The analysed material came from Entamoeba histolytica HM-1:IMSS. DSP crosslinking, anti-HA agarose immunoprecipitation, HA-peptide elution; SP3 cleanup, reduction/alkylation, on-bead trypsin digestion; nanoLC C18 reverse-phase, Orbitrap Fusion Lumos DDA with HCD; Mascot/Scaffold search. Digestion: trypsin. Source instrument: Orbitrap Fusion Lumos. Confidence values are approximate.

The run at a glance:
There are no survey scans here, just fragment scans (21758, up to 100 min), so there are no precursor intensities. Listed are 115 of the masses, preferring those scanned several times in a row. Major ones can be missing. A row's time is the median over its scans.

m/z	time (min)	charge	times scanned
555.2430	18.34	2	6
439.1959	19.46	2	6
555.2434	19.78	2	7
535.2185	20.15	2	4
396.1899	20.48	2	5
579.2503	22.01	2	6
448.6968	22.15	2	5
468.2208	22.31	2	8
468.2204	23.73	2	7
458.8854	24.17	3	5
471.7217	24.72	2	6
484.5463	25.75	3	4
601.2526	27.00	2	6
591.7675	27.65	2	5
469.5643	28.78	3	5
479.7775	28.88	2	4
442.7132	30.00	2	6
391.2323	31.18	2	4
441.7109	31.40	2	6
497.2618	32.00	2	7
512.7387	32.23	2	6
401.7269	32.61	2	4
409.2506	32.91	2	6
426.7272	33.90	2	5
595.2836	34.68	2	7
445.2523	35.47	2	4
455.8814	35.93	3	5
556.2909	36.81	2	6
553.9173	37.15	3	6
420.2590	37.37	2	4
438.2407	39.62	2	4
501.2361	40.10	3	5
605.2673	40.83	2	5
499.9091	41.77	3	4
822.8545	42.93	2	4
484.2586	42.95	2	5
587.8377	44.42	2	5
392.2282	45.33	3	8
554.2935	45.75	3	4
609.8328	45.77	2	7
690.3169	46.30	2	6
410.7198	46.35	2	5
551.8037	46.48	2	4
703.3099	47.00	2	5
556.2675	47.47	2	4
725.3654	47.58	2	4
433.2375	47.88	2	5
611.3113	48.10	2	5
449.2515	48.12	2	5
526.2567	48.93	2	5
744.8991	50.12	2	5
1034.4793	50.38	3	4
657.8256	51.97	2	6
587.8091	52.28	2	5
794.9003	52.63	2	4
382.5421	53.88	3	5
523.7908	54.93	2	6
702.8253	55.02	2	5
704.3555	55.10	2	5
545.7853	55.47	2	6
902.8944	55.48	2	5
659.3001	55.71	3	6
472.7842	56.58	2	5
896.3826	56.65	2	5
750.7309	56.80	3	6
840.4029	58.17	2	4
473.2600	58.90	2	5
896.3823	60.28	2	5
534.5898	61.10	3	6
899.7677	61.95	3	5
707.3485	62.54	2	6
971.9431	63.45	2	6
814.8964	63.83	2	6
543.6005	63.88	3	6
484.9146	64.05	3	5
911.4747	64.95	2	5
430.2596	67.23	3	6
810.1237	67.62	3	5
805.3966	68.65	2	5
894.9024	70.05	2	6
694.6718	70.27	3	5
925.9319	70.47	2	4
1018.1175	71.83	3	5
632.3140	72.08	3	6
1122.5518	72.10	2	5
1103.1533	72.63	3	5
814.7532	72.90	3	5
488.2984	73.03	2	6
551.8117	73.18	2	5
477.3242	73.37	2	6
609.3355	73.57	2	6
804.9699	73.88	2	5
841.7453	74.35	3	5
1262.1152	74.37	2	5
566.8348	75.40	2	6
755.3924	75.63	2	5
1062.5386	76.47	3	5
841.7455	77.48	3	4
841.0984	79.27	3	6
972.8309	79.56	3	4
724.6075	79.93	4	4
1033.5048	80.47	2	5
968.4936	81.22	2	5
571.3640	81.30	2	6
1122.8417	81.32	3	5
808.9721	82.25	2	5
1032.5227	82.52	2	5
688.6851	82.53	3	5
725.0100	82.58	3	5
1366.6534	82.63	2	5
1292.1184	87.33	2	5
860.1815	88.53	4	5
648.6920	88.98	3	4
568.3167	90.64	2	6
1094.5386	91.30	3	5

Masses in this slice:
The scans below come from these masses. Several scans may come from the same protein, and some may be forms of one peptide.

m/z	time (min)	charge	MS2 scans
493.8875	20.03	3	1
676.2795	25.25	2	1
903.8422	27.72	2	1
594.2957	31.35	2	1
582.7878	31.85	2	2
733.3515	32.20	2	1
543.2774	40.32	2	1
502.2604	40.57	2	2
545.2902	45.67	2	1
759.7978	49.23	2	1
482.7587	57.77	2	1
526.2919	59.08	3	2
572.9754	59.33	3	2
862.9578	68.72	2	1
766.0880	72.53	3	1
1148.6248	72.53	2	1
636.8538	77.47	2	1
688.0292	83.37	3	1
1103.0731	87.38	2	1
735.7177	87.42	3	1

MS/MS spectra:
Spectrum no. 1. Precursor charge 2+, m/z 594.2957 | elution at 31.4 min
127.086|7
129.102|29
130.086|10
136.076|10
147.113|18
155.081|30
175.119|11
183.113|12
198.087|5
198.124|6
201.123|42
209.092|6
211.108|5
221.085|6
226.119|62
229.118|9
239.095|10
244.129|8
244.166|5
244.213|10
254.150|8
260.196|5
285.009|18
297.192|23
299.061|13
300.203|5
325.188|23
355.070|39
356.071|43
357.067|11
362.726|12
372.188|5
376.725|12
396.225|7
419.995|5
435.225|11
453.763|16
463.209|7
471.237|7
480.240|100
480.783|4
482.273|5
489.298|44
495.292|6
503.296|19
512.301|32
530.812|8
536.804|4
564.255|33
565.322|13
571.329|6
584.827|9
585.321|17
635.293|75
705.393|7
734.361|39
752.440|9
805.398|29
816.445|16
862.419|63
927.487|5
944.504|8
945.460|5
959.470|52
First choice: EVPGAVATC[Carbamidomethyl]QR
Estimated confidence: secure, 99%
Source protein: Calcium-transporting ATPase (EHI_054830, C4M2K1)
Fragment ions: 175.119 y1, 463.209 y3, 564.255 y4, 635.293 y5, 734.361 y6, 805.398 y7, 862.419 y8, 959.470 y9, 480.240 y9^2+, 229.118 b2, 471.237 y9-H2O^2+, 211.108 b2-H2O, 201.123 a2, 127.086 int PG-CO, 155.081 int PG, 226.119 int PGA, 254.150 int VPG, 325.188 int VPGA, 396.225 int PGAVA

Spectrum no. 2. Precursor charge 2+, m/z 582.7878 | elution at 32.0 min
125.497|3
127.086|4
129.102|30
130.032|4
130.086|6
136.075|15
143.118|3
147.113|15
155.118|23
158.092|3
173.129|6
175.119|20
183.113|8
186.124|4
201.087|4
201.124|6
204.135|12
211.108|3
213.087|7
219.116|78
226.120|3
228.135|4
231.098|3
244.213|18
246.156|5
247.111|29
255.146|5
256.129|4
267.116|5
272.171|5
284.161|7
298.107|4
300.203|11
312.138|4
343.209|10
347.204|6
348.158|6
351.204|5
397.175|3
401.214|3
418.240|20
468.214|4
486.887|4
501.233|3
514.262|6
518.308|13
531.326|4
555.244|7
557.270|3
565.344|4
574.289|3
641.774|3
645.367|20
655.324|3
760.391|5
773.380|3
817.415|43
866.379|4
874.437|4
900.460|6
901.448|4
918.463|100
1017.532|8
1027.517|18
First choice: M[Oxidation]VTGDNIATAR
Estimated confidence: secure, 99%
Source protein: Calcium-transporting ATPase (EHI_054830, C4M2K1)
Fragment ions: 175.119 y1, 246.156 y2, 347.204 y3, 418.240 y4, 531.326 y5, 645.367 y6, 760.391 y7, 817.415 y8, 918.463 y9, 1017.532 y10, 247.111 b2, 348.158 b3, 158.092 y1-NH3, 401.214 y4-NH3, 900.460 y9-H2O, 183.113 b2-CH4SO, 284.161 b3-CH4SO, 219.116 a2, 173.129 int VT-CO, 201.124 int VT, 228.135 int NI

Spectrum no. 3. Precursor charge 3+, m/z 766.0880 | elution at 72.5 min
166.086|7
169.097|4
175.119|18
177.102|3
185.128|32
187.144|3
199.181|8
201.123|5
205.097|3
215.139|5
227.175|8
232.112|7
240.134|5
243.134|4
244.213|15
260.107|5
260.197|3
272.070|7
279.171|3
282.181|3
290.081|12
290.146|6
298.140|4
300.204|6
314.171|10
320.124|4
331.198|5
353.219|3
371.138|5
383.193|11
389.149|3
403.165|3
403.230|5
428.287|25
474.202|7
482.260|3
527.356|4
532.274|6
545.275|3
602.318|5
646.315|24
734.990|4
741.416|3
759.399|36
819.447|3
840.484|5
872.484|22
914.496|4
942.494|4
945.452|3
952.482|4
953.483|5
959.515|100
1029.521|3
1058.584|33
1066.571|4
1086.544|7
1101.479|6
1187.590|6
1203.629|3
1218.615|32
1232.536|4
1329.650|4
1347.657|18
First choice: LLISQGEVVAVTGDGTNDVPALK
Estimated confidence: probable, 90%
Source protein: Calcium-transporting ATPase (EHI_054830, C4M2K1)
Fragment ions: 260.197 y2, 428.287 y4, 527.356 y5, 914.496 y9, 1029.521 y10, 1086.544 y11, 1187.590 y12, 227.175 b2, 741.416 b7, 840.484 b8, 199.181 a2
Likely interfering peptide: ALEC[Carbamidomethyl]VSLLNEIDR (2+), giving 175.119 y1, 185.128 b2, 290.146 y2, 314.171 b3, 403.230 y3, 474.202 b4, 532.274 y4, 646.315 y5, 759.399 y6, 872.484 y7, 959.515 y8, 1058.584 y9, 1218.615 y10, 1347.657 y11

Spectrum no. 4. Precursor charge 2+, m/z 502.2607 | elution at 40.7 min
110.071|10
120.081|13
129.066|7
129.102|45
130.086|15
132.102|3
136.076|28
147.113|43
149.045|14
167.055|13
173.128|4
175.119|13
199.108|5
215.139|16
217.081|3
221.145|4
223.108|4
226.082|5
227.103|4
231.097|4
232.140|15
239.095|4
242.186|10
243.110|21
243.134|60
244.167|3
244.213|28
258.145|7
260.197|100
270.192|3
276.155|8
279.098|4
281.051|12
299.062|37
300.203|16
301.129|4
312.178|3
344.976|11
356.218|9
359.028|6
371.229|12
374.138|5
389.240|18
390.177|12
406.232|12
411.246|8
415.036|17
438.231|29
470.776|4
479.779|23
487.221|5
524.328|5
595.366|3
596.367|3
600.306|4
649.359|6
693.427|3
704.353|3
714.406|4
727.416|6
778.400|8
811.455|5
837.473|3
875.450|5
First choice: GAPEM[Oxidation]ILEK
Estimated confidence: secure, 99%
Source protein: Calcium-transporting ATPase (EHI_054830, C4M2K1)
Fragment ions: 147.113 y1, 276.155 y2, 389.240 y3, 649.359 y5, 778.400 y6, 875.450 y7, 438.231 y7^2+, 129.066 b2, 129.102 y1-H2O, 130.086 y1-NH3, 258.145 y2-H2O, 371.229 y3-H2O, 714.406 y6-CH4SO, 811.455 y7-CH4SO, 406.232 y7-CH4SO^2+

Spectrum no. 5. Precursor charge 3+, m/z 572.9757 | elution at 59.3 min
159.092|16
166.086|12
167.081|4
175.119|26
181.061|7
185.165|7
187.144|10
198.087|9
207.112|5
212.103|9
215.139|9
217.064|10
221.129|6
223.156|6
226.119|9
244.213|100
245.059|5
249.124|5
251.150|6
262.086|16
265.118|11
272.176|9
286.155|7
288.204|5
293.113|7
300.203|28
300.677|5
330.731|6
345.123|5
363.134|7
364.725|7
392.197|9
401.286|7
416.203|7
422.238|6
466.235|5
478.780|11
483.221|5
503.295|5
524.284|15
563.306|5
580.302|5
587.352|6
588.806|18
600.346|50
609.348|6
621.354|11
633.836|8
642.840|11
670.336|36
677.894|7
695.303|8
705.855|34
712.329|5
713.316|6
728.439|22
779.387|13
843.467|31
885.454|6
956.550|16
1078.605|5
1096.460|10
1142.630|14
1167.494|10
First choice: M[Oxidation]NTLVWIDKPNTIR
Estimated confidence: secure, 99%
Source protein: Calcium-transporting ATPase (EHI_054830, C4M2K1)
Fragment ions: 175.119 y1, 288.204 y2, 503.295 y4, 600.346 y5, 300.677 y5^2+, 728.439 y6, 364.725 y6^2+, 843.467 y7, 422.238 y7^2+, 956.550 y8, 478.780 y8^2+, 1142.630 y9, 621.354 y10^2+, 677.894 y11^2+, 262.086 b2, 363.134 b3, 563.306 y9-NH3^2+, 198.087 b2-CH4SO, 245.059 b2-NH3, 345.123 b3-H2O, 159.092 immonium W

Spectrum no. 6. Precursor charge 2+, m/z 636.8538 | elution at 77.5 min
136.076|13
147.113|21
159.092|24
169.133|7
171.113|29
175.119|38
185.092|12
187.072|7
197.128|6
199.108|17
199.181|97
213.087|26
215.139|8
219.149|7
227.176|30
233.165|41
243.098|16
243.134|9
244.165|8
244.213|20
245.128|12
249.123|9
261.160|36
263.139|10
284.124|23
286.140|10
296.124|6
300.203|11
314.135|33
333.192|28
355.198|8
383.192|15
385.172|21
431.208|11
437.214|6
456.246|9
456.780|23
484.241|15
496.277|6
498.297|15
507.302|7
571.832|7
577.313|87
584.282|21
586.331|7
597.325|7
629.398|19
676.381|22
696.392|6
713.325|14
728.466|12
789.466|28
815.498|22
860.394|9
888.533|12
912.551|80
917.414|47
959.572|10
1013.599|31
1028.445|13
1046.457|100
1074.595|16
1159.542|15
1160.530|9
First choice: TPDAVIVPFWK
Estimated confidence: secure, 99%
Source protein: Calcium-transporting ATPase (EHI_054830, C4M2K1)
Fragment ions: 147.113 y1, 333.192 y2, 577.313 y4, 676.381 y5, 789.466 y6, 888.533 y7, 959.572 y8, 1074.595 y9, 586.331 y10^2+, 199.108 b2, 314.135 b3, 385.172 b4, 484.241 b5, 597.325 b6, 696.392 b7, 296.124 b3-H2O, 171.113 a2, 286.140 a3, 456.246 a5, 284.124 int PDA, 383.192 int PDAV, 431.208 int PFW, 496.277 int PDAVI, 159.092 immonium W
Likely interfering peptide: IFTPSVLEVIR (2+), giving 175.119 y1, 261.160 b2, 629.398 y5, 728.466 y6, 815.498 y7, 912.551 y8, 1013.599 y9

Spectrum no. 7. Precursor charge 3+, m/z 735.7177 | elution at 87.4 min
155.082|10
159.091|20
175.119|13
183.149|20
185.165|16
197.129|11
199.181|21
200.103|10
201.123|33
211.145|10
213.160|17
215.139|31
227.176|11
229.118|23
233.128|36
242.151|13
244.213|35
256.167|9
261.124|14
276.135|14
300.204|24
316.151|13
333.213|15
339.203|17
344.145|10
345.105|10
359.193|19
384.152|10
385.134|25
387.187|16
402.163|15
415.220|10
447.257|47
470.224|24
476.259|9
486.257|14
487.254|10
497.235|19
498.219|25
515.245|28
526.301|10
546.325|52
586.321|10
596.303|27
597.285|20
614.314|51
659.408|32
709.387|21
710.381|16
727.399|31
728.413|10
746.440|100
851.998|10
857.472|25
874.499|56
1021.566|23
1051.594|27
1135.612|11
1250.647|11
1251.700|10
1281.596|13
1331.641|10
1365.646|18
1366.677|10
First choice: QASDIVILDDNFQSIVNSVK
Estimated confidence: secure, 99%
Source protein: Calcium-transporting ATPase (EHI_054830, C4M2K1)
Fragment ions: 333.213 y3, 447.257 y4, 546.325 y5, 659.408 y6, 746.440 y7, 874.499 y8, 1021.566 y9, 1135.612 y10, 1250.647 y11, 200.103 b2, 402.163 b4, 515.245 b5, 614.314 b6, 727.399 b7, 1331.641 b12, 857.472 y8-NH3, 384.152 b4-H2O, 385.134 b4-NH3, 497.235 b5-H2O, 498.219 b5-NH3, 596.303 b6-H2O, 597.285 b6-NH3, 709.387 b7-H2O, 487.254 a5, 586.321 a6, 185.165 int IV-CO, 199.181 int IL-CO, 201.123 int SI, 213.160 int IV, 227.176 int IL, 229.118 int DI, 276.135 int FQ, 316.151 int SDI, 344.145 int LDD, 345.105 int DDN, 387.187 int ASDI, 415.220 int SDIV

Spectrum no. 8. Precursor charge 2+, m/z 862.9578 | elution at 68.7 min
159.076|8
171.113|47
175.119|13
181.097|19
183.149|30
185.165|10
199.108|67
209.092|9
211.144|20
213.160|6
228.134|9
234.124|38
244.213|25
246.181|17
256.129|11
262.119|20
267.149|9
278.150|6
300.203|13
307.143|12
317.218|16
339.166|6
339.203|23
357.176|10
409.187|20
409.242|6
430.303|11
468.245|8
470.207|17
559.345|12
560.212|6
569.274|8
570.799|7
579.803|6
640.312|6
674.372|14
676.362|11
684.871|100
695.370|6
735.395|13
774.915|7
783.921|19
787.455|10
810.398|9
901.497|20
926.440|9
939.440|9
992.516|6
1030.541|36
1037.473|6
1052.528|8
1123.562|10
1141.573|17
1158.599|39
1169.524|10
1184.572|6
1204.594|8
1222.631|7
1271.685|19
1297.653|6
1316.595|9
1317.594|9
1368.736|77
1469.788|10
First choice: SAPTPLQENLDELAVK
Estimated confidence: secure, 99%
Source protein: Calcium-transporting ATPase (EHI_054830, C4M2K1)
Fragment ions: 246.181 y2, 317.218 y3, 430.303 y4, 559.345 y5, 674.372 y6, 787.455 y7, 901.497 y8, 1030.541 y9, 1158.599 y10, 579.803 y10^2+, 1271.685 y11, 1368.736 y12, 684.871 y12^2+, 1469.788 y13, 735.395 y13^2+, 783.921 y14^2+, 159.076 b2, 256.129 b3, 357.176 b4, 695.370 b7, 1141.573 y10-NH3, 570.799 y10-H2O^2+, 676.362 y12-NH3^2+, 774.915 y14-H2O^2+, 339.166 b4-H2O, 228.134 a3, 171.113 int AV, 181.097 int PT-H2O, 183.149 int PL-CO, 199.108 int PT, 211.144 int PL, 339.203 int PLQ, 409.242 int PTPL, 468.245 int PLQE
Likely interfering peptide: NFFFDQGTQAVYC[Carbamidomethyl]K (2+), giving 262.119 b2, 307.143 y2, 409.187 b3, 470.207 y3, 569.274 y4, 640.312 y5, 926.440 y8, 1169.524 y10, 1316.595 y11

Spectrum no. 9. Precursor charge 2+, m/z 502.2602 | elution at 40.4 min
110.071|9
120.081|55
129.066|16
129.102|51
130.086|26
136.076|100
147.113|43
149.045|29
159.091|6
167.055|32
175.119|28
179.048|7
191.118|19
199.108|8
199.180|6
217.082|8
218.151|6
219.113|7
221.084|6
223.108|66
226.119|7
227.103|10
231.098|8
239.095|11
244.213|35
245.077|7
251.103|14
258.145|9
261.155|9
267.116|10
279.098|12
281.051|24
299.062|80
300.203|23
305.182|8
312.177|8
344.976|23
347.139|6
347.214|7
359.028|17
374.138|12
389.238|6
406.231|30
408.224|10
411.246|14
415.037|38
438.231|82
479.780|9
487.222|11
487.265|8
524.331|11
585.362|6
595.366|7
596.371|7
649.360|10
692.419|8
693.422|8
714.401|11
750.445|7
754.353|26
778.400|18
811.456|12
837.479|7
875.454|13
Same precursor as scan 4 and at about the same time. Recurring here: scan 4's b2, y1, y3, y5, y6, y7 and y7^2+.
First choice: GAPEM[Oxidation]ILEK
Estimated confidence: secure, 99%
Source protein: Calcium-transporting ATPase (EHI_054830, C4M2K1)
Fragment ions: 147.113 y1, 389.238 y3, 649.360 y5, 778.400 y6, 875.454 y7, 438.231 y7^2+, 129.066 b2, 226.119 b3, 129.102 y1-H2O, 130.086 y1-NH3, 258.145 y2-H2O, 585.362 y5-CH4SO, 714.401 y6-CH4SO, 811.456 y7-CH4SO, 406.231 y7-CH4SO^2+
Likely interfering peptide: EEYDESGPAIVHR (3+), giving 175.119 y1, 312.177 y2, 411.246 y3, 524.331 y4, 595.366 y5, 692.419 y6

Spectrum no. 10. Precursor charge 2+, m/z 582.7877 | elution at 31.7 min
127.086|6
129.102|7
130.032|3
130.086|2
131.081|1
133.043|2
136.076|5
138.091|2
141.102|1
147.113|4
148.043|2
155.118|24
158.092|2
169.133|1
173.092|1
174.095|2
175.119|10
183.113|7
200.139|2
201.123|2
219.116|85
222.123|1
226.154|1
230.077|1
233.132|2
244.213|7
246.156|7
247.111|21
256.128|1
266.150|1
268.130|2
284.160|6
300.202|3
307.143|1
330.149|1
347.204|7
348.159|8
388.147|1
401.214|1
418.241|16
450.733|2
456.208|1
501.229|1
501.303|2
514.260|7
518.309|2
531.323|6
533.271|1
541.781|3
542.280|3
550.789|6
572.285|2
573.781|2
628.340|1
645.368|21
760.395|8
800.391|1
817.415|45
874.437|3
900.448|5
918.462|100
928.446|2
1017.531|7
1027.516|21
Same precursor as scan 2 and at about the same time. Shared peaks include scan 2's y3, y4, y5, y6, y7, y8, y9 and y10.
First choice: M[Oxidation]VTGDNIATAR
Estimated confidence: secure, 99%
Source protein: Calcium-transporting ATPase (EHI_054830, C4M2K1)
Fragment ions: 175.119 y1, 246.156 y2, 347.204 y3, 418.241 y4, 531.323 y5, 645.368 y6, 760.395 y7, 817.415 y8, 918.462 y9, 1017.531 y10, 247.111 b2, 348.159 b3, 158.092 y1-NH3, 401.214 y4-NH3, 628.340 y6-NH3, 800.391 y8-NH3, 900.448 y9-H2O, 450.733 y9-H2O^2+, 183.113 b2-CH4SO, 284.160 b3-CH4SO, 330.149 b3-H2O, 456.208 b5-CH4SO, 219.116 a2, 550.789 precursor-CH4SO^2+, 573.781 precursor-H2O^2+, 173.092 int AT, 201.123 int VT, 230.077 int DN, 388.147 int TGDN

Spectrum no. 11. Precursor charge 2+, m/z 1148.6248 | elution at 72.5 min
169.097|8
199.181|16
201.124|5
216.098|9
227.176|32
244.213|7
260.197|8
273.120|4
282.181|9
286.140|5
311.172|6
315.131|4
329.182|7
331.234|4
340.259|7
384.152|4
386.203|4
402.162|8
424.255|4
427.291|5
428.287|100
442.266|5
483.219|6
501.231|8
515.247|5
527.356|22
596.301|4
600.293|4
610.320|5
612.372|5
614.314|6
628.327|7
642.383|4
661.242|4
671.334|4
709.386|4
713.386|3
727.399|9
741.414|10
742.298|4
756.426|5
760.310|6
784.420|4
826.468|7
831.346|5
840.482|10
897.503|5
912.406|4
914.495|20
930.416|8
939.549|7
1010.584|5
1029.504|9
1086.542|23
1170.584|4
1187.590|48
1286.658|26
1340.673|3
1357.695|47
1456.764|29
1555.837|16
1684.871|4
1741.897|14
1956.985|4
The same neutral mass as scan 3, in a different charge state and at about the same time. The peaks in common include scan 3's b7, b8, y2, y4, y5, y9, y11 and y12.
First choice: LLISQGEVVAVTGDGTNDVPALK
Estimated confidence: secure, 99%
Source protein: Calcium-transporting ATPase (EHI_054830, C4M2K1)
Fragment ions: 260.197 y2, 331.234 y3, 428.287 y4, 527.356 y5, 642.383 y6, 756.426 y7, 914.495 y9, 1086.542 y11, 1187.590 y12, 1286.658 y13, 1357.695 y14, 1456.764 y15, 1555.837 y16, 1684.871 y17, 1741.897 y18, 1956.985 y20, 227.176 b2, 340.259 b3, 427.291 b4, 612.372 b6, 741.414 b7, 840.482 b8, 939.549 b9, 1010.584 b10, 1340.673 y14-NH3, 199.181 a2, 169.097 int PA, 201.124 int IS, 216.098 int SQ, 273.120 int SQG, 282.181 int PAL, 286.140 int GEV, 311.172 int ISQ-H2O, 315.131 int QGE, 329.182 int ISQ, 386.203 int ISQG, 402.162 int SQGE, 442.266 int LISQ

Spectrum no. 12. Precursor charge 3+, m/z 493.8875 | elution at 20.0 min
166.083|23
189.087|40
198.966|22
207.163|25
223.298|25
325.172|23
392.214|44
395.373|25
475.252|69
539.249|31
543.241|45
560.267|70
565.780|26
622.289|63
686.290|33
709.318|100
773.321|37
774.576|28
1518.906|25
First choice: KTSENFSM[Oxidation]M[Oxidation]SGTK
Estimated confidence: probable, 90%
Source protein: Calcium-transporting ATPase (EHI_054830, C4M2K1)
Fragment ions: 392.214 y4, 539.249 y5, 686.290 y6, 773.321 y7, 560.267 b5, 475.252 y5-CH4SO, 622.289 y6-CH4SO, 709.318 y7-CH4SO, 543.241 b5-NH3

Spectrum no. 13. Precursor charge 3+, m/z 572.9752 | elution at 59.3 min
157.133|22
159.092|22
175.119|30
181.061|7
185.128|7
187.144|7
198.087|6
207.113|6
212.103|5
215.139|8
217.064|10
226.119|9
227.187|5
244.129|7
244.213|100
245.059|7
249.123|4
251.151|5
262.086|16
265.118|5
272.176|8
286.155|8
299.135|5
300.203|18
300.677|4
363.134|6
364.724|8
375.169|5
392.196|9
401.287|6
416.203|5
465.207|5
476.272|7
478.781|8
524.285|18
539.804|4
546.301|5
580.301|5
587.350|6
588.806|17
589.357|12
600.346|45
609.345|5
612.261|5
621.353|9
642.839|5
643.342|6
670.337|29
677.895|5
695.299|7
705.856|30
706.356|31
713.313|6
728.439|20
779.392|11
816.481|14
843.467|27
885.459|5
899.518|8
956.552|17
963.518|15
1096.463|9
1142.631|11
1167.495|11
The same precursor as scan 5 and at about the same time. The peaks in common include scan 5's y6, y6^2+, y7, y8, y8^2+, y9, y10^2+ and y11^2+.
First choice: M[Oxidation]NTLVWIDKPNTIR
Estimated confidence: secure, 99%
Source protein: Calcium-transporting ATPase (EHI_054830, C4M2K1)
Fragment ions: 175.119 y1, 600.346 y5, 300.677 y5^2+, 728.439 y6, 364.724 y6^2+, 843.467 y7, 956.552 y8, 478.781 y8^2+, 1142.631 y9, 621.353 y10^2+, 677.895 y11^2+, 262.086 b2, 363.134 b3, 198.087 b2-CH4SO, 245.059 b2-NH3, 299.135 b3-CH4SO, 706.356 b12-H2O^2+, 159.092 immonium W

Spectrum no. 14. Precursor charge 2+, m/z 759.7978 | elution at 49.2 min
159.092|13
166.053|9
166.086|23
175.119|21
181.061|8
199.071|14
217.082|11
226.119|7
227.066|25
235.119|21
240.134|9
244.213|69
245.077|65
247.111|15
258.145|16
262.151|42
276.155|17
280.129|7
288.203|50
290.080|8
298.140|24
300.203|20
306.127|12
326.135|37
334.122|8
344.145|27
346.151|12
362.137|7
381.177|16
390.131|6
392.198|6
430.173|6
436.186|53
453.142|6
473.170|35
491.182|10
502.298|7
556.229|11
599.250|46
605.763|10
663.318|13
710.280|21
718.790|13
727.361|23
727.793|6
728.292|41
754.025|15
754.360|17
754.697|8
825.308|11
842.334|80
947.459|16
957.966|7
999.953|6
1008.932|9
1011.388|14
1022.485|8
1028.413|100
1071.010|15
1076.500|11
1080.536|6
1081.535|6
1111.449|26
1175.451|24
First choice: EDVM[Oxidation]WNEYC[Carbamidomethyl]EK
Estimated confidence: secure, 99%
Source protein: Calcium-transporting ATPase (EHI_054830, C4M2K1)
Fragment ions: 276.155 y2, 436.186 y3, 599.250 y4, 728.292 y5, 842.334 y6, 1028.413 y7, 1175.451 y8, 245.077 b2, 344.145 b3, 491.182 b4, 258.145 y2-H2O, 710.280 y5-H2O, 825.308 y6-NH3, 1011.388 y7-NH3, 1111.449 y8-CH4SO, 227.066 b2-H2O, 326.135 b3-H2O, 473.170 b4-H2O, 217.082 a2, 247.111 int VM[Oxidation], 290.080 int C[Carbamidomethyl]E, 306.127 int M[Oxidation]W-CO, 334.122 int M[Oxidation]W, 362.137 int DVM[Oxidation], 430.173 int WNE, 453.142 int EYC[Carbamidomethyl], 159.092 immonium W

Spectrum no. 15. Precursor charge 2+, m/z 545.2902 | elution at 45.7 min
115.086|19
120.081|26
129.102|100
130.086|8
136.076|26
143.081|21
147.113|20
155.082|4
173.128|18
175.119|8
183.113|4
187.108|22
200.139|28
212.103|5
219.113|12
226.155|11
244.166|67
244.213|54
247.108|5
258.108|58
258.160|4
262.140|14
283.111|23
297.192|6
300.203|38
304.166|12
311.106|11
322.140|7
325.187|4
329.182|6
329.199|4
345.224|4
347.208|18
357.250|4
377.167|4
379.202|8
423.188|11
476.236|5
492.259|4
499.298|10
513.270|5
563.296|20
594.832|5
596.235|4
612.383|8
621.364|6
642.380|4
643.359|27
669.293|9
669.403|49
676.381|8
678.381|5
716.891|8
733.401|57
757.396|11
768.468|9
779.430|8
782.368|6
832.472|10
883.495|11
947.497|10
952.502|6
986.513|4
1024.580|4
First choice: AADVGLAM[Oxidation]GIR
Estimated confidence: secure, 99%
Source protein: Calcium-transporting ATPase (EHI_054830, C4M2K1)
Fragment ions: 175.119 y1, 345.224 y3, 492.259 y4, 563.296 y5, 676.381 y6, 733.401 y7, 832.472 y8, 947.497 y9, 143.081 b2, 258.108 b3, 499.298 y5-CH4SO, 612.383 y6-CH4SO, 669.403 y7-CH4SO, 768.468 y8-CH4SO, 883.495 y9-CH4SO, 115.086 a2

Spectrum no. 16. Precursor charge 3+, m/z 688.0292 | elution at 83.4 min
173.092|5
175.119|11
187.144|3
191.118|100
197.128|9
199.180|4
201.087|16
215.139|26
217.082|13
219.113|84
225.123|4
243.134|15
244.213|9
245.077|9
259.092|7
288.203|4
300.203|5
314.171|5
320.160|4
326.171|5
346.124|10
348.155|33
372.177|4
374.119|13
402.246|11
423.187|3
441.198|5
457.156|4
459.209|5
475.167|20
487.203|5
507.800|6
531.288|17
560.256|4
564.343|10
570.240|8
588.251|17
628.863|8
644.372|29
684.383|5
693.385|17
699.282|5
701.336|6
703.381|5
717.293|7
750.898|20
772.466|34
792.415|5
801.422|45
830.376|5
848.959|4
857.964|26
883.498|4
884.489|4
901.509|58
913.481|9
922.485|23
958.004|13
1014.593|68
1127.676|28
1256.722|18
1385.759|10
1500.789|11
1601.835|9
First choice: FAELTDEEIIEKLENLR
Estimated confidence: secure, 99%
Source protein: Calcium-transporting ATPase (EHI_054830, C4M2K1)
Fragment ions: 175.119 y1, 288.203 y2, 402.246 y3, 531.288 y4, 644.372 y5, 772.466 y6, 901.509 y7, 1014.593 y8, 507.800 y8^2+, 1127.676 y9, 564.343 y9^2+, 1256.722 y10, 628.863 y10^2+, 1385.759 y11, 693.385 y11^2+, 1500.789 y12, 750.898 y12^2+, 1601.835 y13, 801.422 y13^2+, 857.964 y14^2+, 922.485 y15^2+, 958.004 y16^2+, 219.113 b2, 348.155 b3, 883.498 y7-H2O, 884.489 y7-NH3, 684.383 y11-H2O^2+, 792.415 y13-H2O^2+, 848.959 y14-H2O^2+, 913.481 y15-H2O^2+, 701.336 b12-NH3^2+, 191.118 a2, 320.160 a3, 173.092 int AE-CO, 187.144 int LT-CO, 197.128 int LT-H2O, 201.087 int AE, 215.139 int LT, 217.082 int TD, 225.123 int EL-H2O, 243.134 int EL, 245.077 int DE, 259.092 int EE, 314.171 int AEL, 346.124 int TDE, 372.177 int EEI, 374.119 int DEE, 459.209 int ELTD, 475.167 int TDEE, 487.203 int DEEI

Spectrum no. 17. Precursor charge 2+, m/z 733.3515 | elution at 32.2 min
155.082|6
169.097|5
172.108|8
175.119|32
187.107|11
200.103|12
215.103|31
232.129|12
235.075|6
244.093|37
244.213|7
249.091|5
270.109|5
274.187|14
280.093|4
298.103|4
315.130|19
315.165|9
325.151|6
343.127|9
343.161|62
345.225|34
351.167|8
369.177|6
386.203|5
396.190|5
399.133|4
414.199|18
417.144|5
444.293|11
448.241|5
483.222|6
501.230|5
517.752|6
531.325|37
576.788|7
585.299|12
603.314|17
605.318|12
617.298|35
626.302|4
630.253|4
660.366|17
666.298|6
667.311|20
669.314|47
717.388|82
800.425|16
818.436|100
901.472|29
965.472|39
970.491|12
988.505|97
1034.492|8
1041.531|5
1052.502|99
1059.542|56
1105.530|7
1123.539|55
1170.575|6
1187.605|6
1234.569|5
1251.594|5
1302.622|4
First choice: VDQASM[Oxidation]TGESVAVR
Estimated confidence: secure, 99%
Source protein: Calcium-transporting ATPase (EHI_054830, C4M2K1)
Fragment ions: 175.119 y1, 274.187 y2, 345.225 y3, 444.293 y4, 531.325 y5, 660.366 y6, 717.388 y7, 818.436 y8, 965.472 y9, 1052.502 y10, 1123.539 y11, 1251.594 y12, 626.302 y12^2+, 215.103 b2, 343.161 b3, 414.199 b4, 501.230 b5, 800.425 y8-H2O, 901.472 y9-CH4SO, 988.505 y10-CH4SO, 1034.492 y10-H2O, 517.752 y10-H2O^2+, 1059.542 y11-CH4SO, 1105.530 y11-H2O, 1187.605 y12-CH4SO, 1234.569 y12-NH3, 617.298 y12-H2O^2+, 1302.622 y13-CH4SO, 325.151 b3-H2O, 396.190 b4-H2O, 483.222 b5-H2O, 630.253 b6-H2O, 187.107 a2, 315.165 a3, 386.203 a4, 172.108 int QA-CO, 200.103 int QA, 235.075 int SM[Oxidation], 244.093 int DQ, 249.091 int M[Oxidation]T, 315.130 int DQA

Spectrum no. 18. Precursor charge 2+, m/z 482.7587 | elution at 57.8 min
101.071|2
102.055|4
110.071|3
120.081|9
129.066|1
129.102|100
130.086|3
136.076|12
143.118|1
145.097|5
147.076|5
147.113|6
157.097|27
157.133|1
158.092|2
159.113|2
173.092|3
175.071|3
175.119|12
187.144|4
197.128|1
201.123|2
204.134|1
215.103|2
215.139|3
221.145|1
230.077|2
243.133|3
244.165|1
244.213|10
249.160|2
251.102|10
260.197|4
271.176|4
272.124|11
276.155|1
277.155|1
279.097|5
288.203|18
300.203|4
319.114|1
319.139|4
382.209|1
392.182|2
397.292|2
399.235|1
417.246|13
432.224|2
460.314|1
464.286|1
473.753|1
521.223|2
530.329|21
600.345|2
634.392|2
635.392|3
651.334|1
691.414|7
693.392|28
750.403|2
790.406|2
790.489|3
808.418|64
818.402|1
First choice: GVDYLEIR
Estimated confidence: secure, 99%
Source protein: Calcium-transporting ATPase (EHI_054830, C4M2K1)
Fragment ions: 175.119 y1, 288.203 y2, 417.246 y3, 530.329 y4, 693.392 y5, 808.418 y6, 157.097 b2, 272.124 b3, 158.092 y1-NH3, 271.176 y2-NH3, 399.235 y3-H2O, 129.102 a2, 473.753 precursor-H2O^2+, 215.103 int VD, 215.139 int LE-CO, 243.133 int LE, 249.160 int YL-CO, 251.102 int DY-CO, 277.155 int YL, 279.097 int DY, 392.182 int DYL, 521.223 int DYLE, 102.055 immonium E, 136.076 immonium Y

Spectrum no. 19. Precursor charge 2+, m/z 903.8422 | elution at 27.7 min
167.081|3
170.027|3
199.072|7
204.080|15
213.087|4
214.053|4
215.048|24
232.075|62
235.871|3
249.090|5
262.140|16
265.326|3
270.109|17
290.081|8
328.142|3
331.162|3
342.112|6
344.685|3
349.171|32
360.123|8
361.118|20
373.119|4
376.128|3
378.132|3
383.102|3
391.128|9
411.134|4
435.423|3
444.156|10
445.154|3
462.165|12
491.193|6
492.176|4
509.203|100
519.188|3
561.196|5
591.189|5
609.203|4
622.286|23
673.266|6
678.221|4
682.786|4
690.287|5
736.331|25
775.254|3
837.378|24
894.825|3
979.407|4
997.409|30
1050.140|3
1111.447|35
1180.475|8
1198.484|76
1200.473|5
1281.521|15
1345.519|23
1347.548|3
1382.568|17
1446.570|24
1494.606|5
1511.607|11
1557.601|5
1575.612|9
First choice: AC[Carbamidomethyl]ETM[Oxidation]SNC[Carbamidomethyl]TNIC[Carbamidomethyl]SDK
Estimated confidence: secure, 99%
Source protein: Calcium-transporting ATPase (EHI_054830, C4M2K1)
Fragment ions: 262.140 y2, 349.171 y3, 509.203 y4, 622.286 y5, 736.331 y6, 837.378 y7, 997.409 y8, 1111.447 y9, 1198.484 y10, 1345.519 y11, 673.266 y11^2+, 1446.570 y12, 1575.612 y13, 232.075 b2, 361.118 b3, 462.165 b4, 609.203 b5, 331.162 y3-H2O, 491.193 y4-H2O, 492.176 y4-NH3, 979.407 y8-H2O, 1180.475 y10-H2O, 1281.521 y11-CH4SO, 1382.568 y12-CH4SO, 1511.607 y13-CH4SO, 1557.601 y13-H2O, 444.156 b4-H2O, 591.189 b5-H2O, 678.221 b6-H2O, 204.080 a2, 249.090 int TM[Oxidation], 290.081 int C[Carbamidomethyl]E, 360.123 int ETM[Oxidation]-H2O, 373.119 int C[Carbamidomethyl]ET-H2O, 376.128 int NC[Carbamidomethyl]T, 378.132 int ETM[Oxidation], 391.128 int C[Carbamidomethyl]ET

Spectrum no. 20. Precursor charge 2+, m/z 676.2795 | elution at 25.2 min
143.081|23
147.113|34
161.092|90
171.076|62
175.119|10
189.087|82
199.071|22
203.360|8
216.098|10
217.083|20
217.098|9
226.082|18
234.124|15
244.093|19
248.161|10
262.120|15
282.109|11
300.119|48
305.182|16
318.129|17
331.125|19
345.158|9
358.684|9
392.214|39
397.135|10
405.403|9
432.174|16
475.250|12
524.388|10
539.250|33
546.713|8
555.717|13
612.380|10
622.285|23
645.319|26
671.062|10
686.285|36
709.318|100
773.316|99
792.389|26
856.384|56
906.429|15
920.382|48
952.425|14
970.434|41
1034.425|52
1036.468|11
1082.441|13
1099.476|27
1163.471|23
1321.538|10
Relative to scan 12, this peptide measures about 128.10 Da lighter. The peaks in common include that scan's y4, y5, y6 and y7. Shifted by that mass: scan 12's b5 to 432.174 (b4 here).
First choice: TSENFSM[Oxidation]M[Oxidation]SGTK
Estimated confidence: secure, 99%
Source protein: Calcium-transporting ATPase (EHI_054830, C4M2K1)
Fragment ions: 147.113 y1, 248.161 y2, 305.182 y3, 392.214 y4, 539.250 y5, 686.285 y6, 773.316 y7, 920.382 y8, 1034.425 y9, 1163.471 y10, 189.087 b2, 318.129 b3, 432.174 b4, 475.250 y5-CH4SO, 622.285 y6-CH4SO, 709.318 y7-CH4SO, 856.384 y8-CH4SO, 970.434 y9-CH4SO, 1099.476 y10-CH4SO, 171.076 b2-H2O, 300.119 b3-H2O, 161.092 a2, 199.071 int SE-H2O, 216.098 int EN-CO, 217.083 int SE, 226.082 int EN-H2O, 234.124 int NF-CO, 244.093 int EN, 262.120 int NF, 331.125 int SEN

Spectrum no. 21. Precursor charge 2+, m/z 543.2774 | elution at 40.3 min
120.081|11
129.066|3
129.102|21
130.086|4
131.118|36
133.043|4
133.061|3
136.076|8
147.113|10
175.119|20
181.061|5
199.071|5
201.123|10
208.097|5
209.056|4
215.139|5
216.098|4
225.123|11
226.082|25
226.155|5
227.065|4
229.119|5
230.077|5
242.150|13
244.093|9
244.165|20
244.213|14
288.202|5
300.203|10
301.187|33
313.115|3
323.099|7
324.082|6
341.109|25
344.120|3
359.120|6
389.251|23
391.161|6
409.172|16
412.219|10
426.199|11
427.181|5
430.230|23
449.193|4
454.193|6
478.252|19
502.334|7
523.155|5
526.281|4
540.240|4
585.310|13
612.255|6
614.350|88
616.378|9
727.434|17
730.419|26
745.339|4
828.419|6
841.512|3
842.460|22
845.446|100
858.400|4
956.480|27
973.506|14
First choice: ENDIAIEGPK
Estimated confidence: secure, 99%
Source protein: Calcium-transporting ATPase (EHI_054830, C4M2K1)
Fragment ions: 147.113 y1, 244.165 y2, 301.187 y3, 430.230 y4, 614.350 y6, 727.434 y7, 842.460 y8, 244.093 b2, 359.120 b3, 129.102 y1-H2O, 130.086 y1-NH3, 226.155 y2-H2O, 412.219 y4-H2O, 226.082 b2-H2O, 227.065 b2-NH3, 341.109 b3-H2O, 454.193 b4-H2O, 216.098 a2
Likely interfering peptide: LQDNNITIR (2+), giving 175.119 y1, 242.150 b2, 288.202 y2, 389.251 y3, 502.334 y4, 616.378 y5, 730.419 y6, 845.446 y7, 973.506 y8

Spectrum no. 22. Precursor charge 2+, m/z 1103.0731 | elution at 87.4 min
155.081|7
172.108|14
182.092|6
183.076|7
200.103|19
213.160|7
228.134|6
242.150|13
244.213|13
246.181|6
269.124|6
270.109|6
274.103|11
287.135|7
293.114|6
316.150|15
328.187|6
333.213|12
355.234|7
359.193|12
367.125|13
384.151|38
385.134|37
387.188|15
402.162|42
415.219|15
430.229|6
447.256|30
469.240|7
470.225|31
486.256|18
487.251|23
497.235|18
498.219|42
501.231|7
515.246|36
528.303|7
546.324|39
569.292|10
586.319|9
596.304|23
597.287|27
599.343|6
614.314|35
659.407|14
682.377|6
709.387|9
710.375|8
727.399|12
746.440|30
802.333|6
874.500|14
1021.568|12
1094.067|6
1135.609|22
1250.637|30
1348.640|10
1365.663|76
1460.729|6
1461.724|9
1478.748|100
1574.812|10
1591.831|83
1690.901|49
The same neutral mass as scan 7, at another charge and at about the same time. Recurring here: that scan's y4, y5, y6, y7, y8, y9, y10 and y11.
First choice: QASDIVILDDNFQSIVNSVK
Estimated confidence: secure, 99%
Source protein: Calcium-transporting ATPase (EHI_054830, C4M2K1)
Fragment ions: 246.181 y2, 333.213 y3, 447.256 y4, 546.324 y5, 659.407 y6, 746.440 y7, 874.500 y8, 1021.568 y9, 1135.609 y10, 1250.637 y11, 1365.663 y12, 1478.748 y13, 1591.831 y14, 1690.901 y15, 200.103 b2, 287.135 b3, 402.162 b4, 515.246 b5, 614.314 b6, 727.399 b7, 430.229 y4-NH3, 1348.640 y12-NH3, 1460.729 y13-H2O, 1461.724 y13-NH3, 1574.812 y14-NH3, 182.092 b2-H2O, 183.076 b2-NH3, 269.124 b3-H2O, 270.109 b3-NH3, 384.151 b4-H2O, 385.134 b4-NH3, 497.235 b5-H2O, 498.219 b5-NH3, 596.304 b6-H2O, 597.287 b6-NH3, 709.387 b7-H2O, 710.375 b7-NH3, 172.108 a2, 487.251 a5, 586.319 a6, 1094.067 precursor-H2O^2+, 213.160 int IV, 274.103 int ASD, 316.150 int SDI, 328.187 int DIV, 387.188 int ASDI, 415.219 int SDIV

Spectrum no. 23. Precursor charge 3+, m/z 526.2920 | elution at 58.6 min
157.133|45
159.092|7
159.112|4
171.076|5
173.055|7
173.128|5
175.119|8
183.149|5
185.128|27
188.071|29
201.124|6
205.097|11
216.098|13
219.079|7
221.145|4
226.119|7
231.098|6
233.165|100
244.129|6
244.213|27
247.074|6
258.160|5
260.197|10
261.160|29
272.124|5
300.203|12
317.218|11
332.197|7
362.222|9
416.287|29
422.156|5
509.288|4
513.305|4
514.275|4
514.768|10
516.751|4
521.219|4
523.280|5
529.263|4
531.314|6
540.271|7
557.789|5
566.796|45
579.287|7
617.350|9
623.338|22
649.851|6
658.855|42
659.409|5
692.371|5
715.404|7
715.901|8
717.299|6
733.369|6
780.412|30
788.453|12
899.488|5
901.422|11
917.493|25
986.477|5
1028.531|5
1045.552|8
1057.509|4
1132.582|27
First choice: FLALSQEEKDVGIK
Estimated confidence: secure, 99%
Source protein: Calcium-transporting ATPase (EHI_054830, C4M2K1)
Fragment ions: 260.197 y2, 317.218 y3, 159.112 y3^2+, 416.287 y4, 531.314 y5, 659.409 y6, 788.453 y7, 917.493 y8, 1045.552 y9, 523.280 y9^2+, 1132.582 y10, 566.796 y10^2+, 623.338 y11^2+, 658.855 y12^2+, 715.404 y13^2+, 261.160 b2, 332.197 b3, 513.305 y5-H2O, 899.488 y8-H2O, 514.275 y9-H2O^2+, 557.789 y10-H2O^2+, 649.851 y12-H2O^2+, 901.422 b8-NH3, 233.165 a2, 157.133 int LA-CO, 173.128 int LS-CO, 185.128 int LA, 201.124 int LS, 216.098 int SQ, 244.129 int KD, 272.124 int DVG, 715.901 y13^2+ M+1

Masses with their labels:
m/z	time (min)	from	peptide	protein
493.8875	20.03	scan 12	KTSENFSM[Oxidation]M[Oxidation]SGTK	Calcium-transporting ATPase (C4M2K1)
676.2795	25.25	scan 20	TSENFSM[Oxidation]M[Oxidation]SGTK	Calcium-transporting ATPase (C4M2K1)
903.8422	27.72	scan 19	AC[Carbamidomethyl]ETM[Oxidation]SNC[Carbamidomethyl]TNIC[Carbamidomethyl]SDK	Calcium-transporting ATPase (C4M2K1)
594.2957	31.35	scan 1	EVPGAVATC[Carbamidomethyl]QR	Calcium-transporting ATPase (C4M2K1)
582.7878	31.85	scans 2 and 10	M[Oxidation]VTGDNIATAR	Calcium-transporting ATPase (C4M2K1)
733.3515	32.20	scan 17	VDQASM[Oxidation]TGESVAVR	Calcium-transporting ATPase (C4M2K1)
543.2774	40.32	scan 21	ENDIAIEGPK	Calcium-transporting ATPase (C4M2K1)
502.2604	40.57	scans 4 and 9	GAPEM[Oxidation]ILEK	Calcium-transporting ATPase (C4M2K1)
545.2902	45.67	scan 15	AADVGLAM[Oxidation]GIR	Calcium-transporting ATPase (C4M2K1)
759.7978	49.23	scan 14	EDVM[Oxidation]WNEYC[Carbamidomethyl]EK	Calcium-transporting ATPase (C4M2K1)
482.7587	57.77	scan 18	GVDYLEIR	Calcium-transporting ATPase (C4M2K1)
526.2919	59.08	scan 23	FLALSQEEKDVGIK	Calcium-transporting ATPase (C4M2K1)
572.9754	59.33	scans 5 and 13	M[Oxidation]NTLVWIDKPNTIR	Calcium-transporting ATPase (C4M2K1)
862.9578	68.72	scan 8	SAPTPLQENLDELAVK	Calcium-transporting ATPase (C4M2K1)
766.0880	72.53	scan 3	LLISQGEVVAVTGDGTNDVPALK	Calcium-transporting ATPase (C4M2K1)
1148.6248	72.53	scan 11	LLISQGEVVAVTGDGTNDVPALK	Calcium-transporting ATPase (C4M2K1)
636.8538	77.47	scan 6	TPDAVIVPFWK	Calcium-transporting ATPase (C4M2K1)
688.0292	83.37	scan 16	FAELTDEEIIEKLENLR	Calcium-transporting ATPase (C4M2K1)
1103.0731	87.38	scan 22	QASDIVILDDNFQSIVNSVK	Calcium-transporting ATPase (C4M2K1)
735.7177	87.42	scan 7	QASDIVILDDNFQSIVNSVK	Calcium-transporting ATPase (C4M2K1)

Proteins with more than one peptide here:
- Scans 1, 2, 3, 4, 5, 6, 7, 8, 9, 10, 11, 12, 13, 14, 15, 16, 17, 18, 19, 20, 21, 22 and 23: 18 peptides of Calcium-transporting ATPase (EHI_054830, C4M2K1). These scans cover residues 82-92, 170-183, 226-252, 283-298, 349-359, 416-430, 508-515, 535-548, 553-561, 640-650, 657-667, 679-705, 721-754 and 761-780 of its 1087 residues.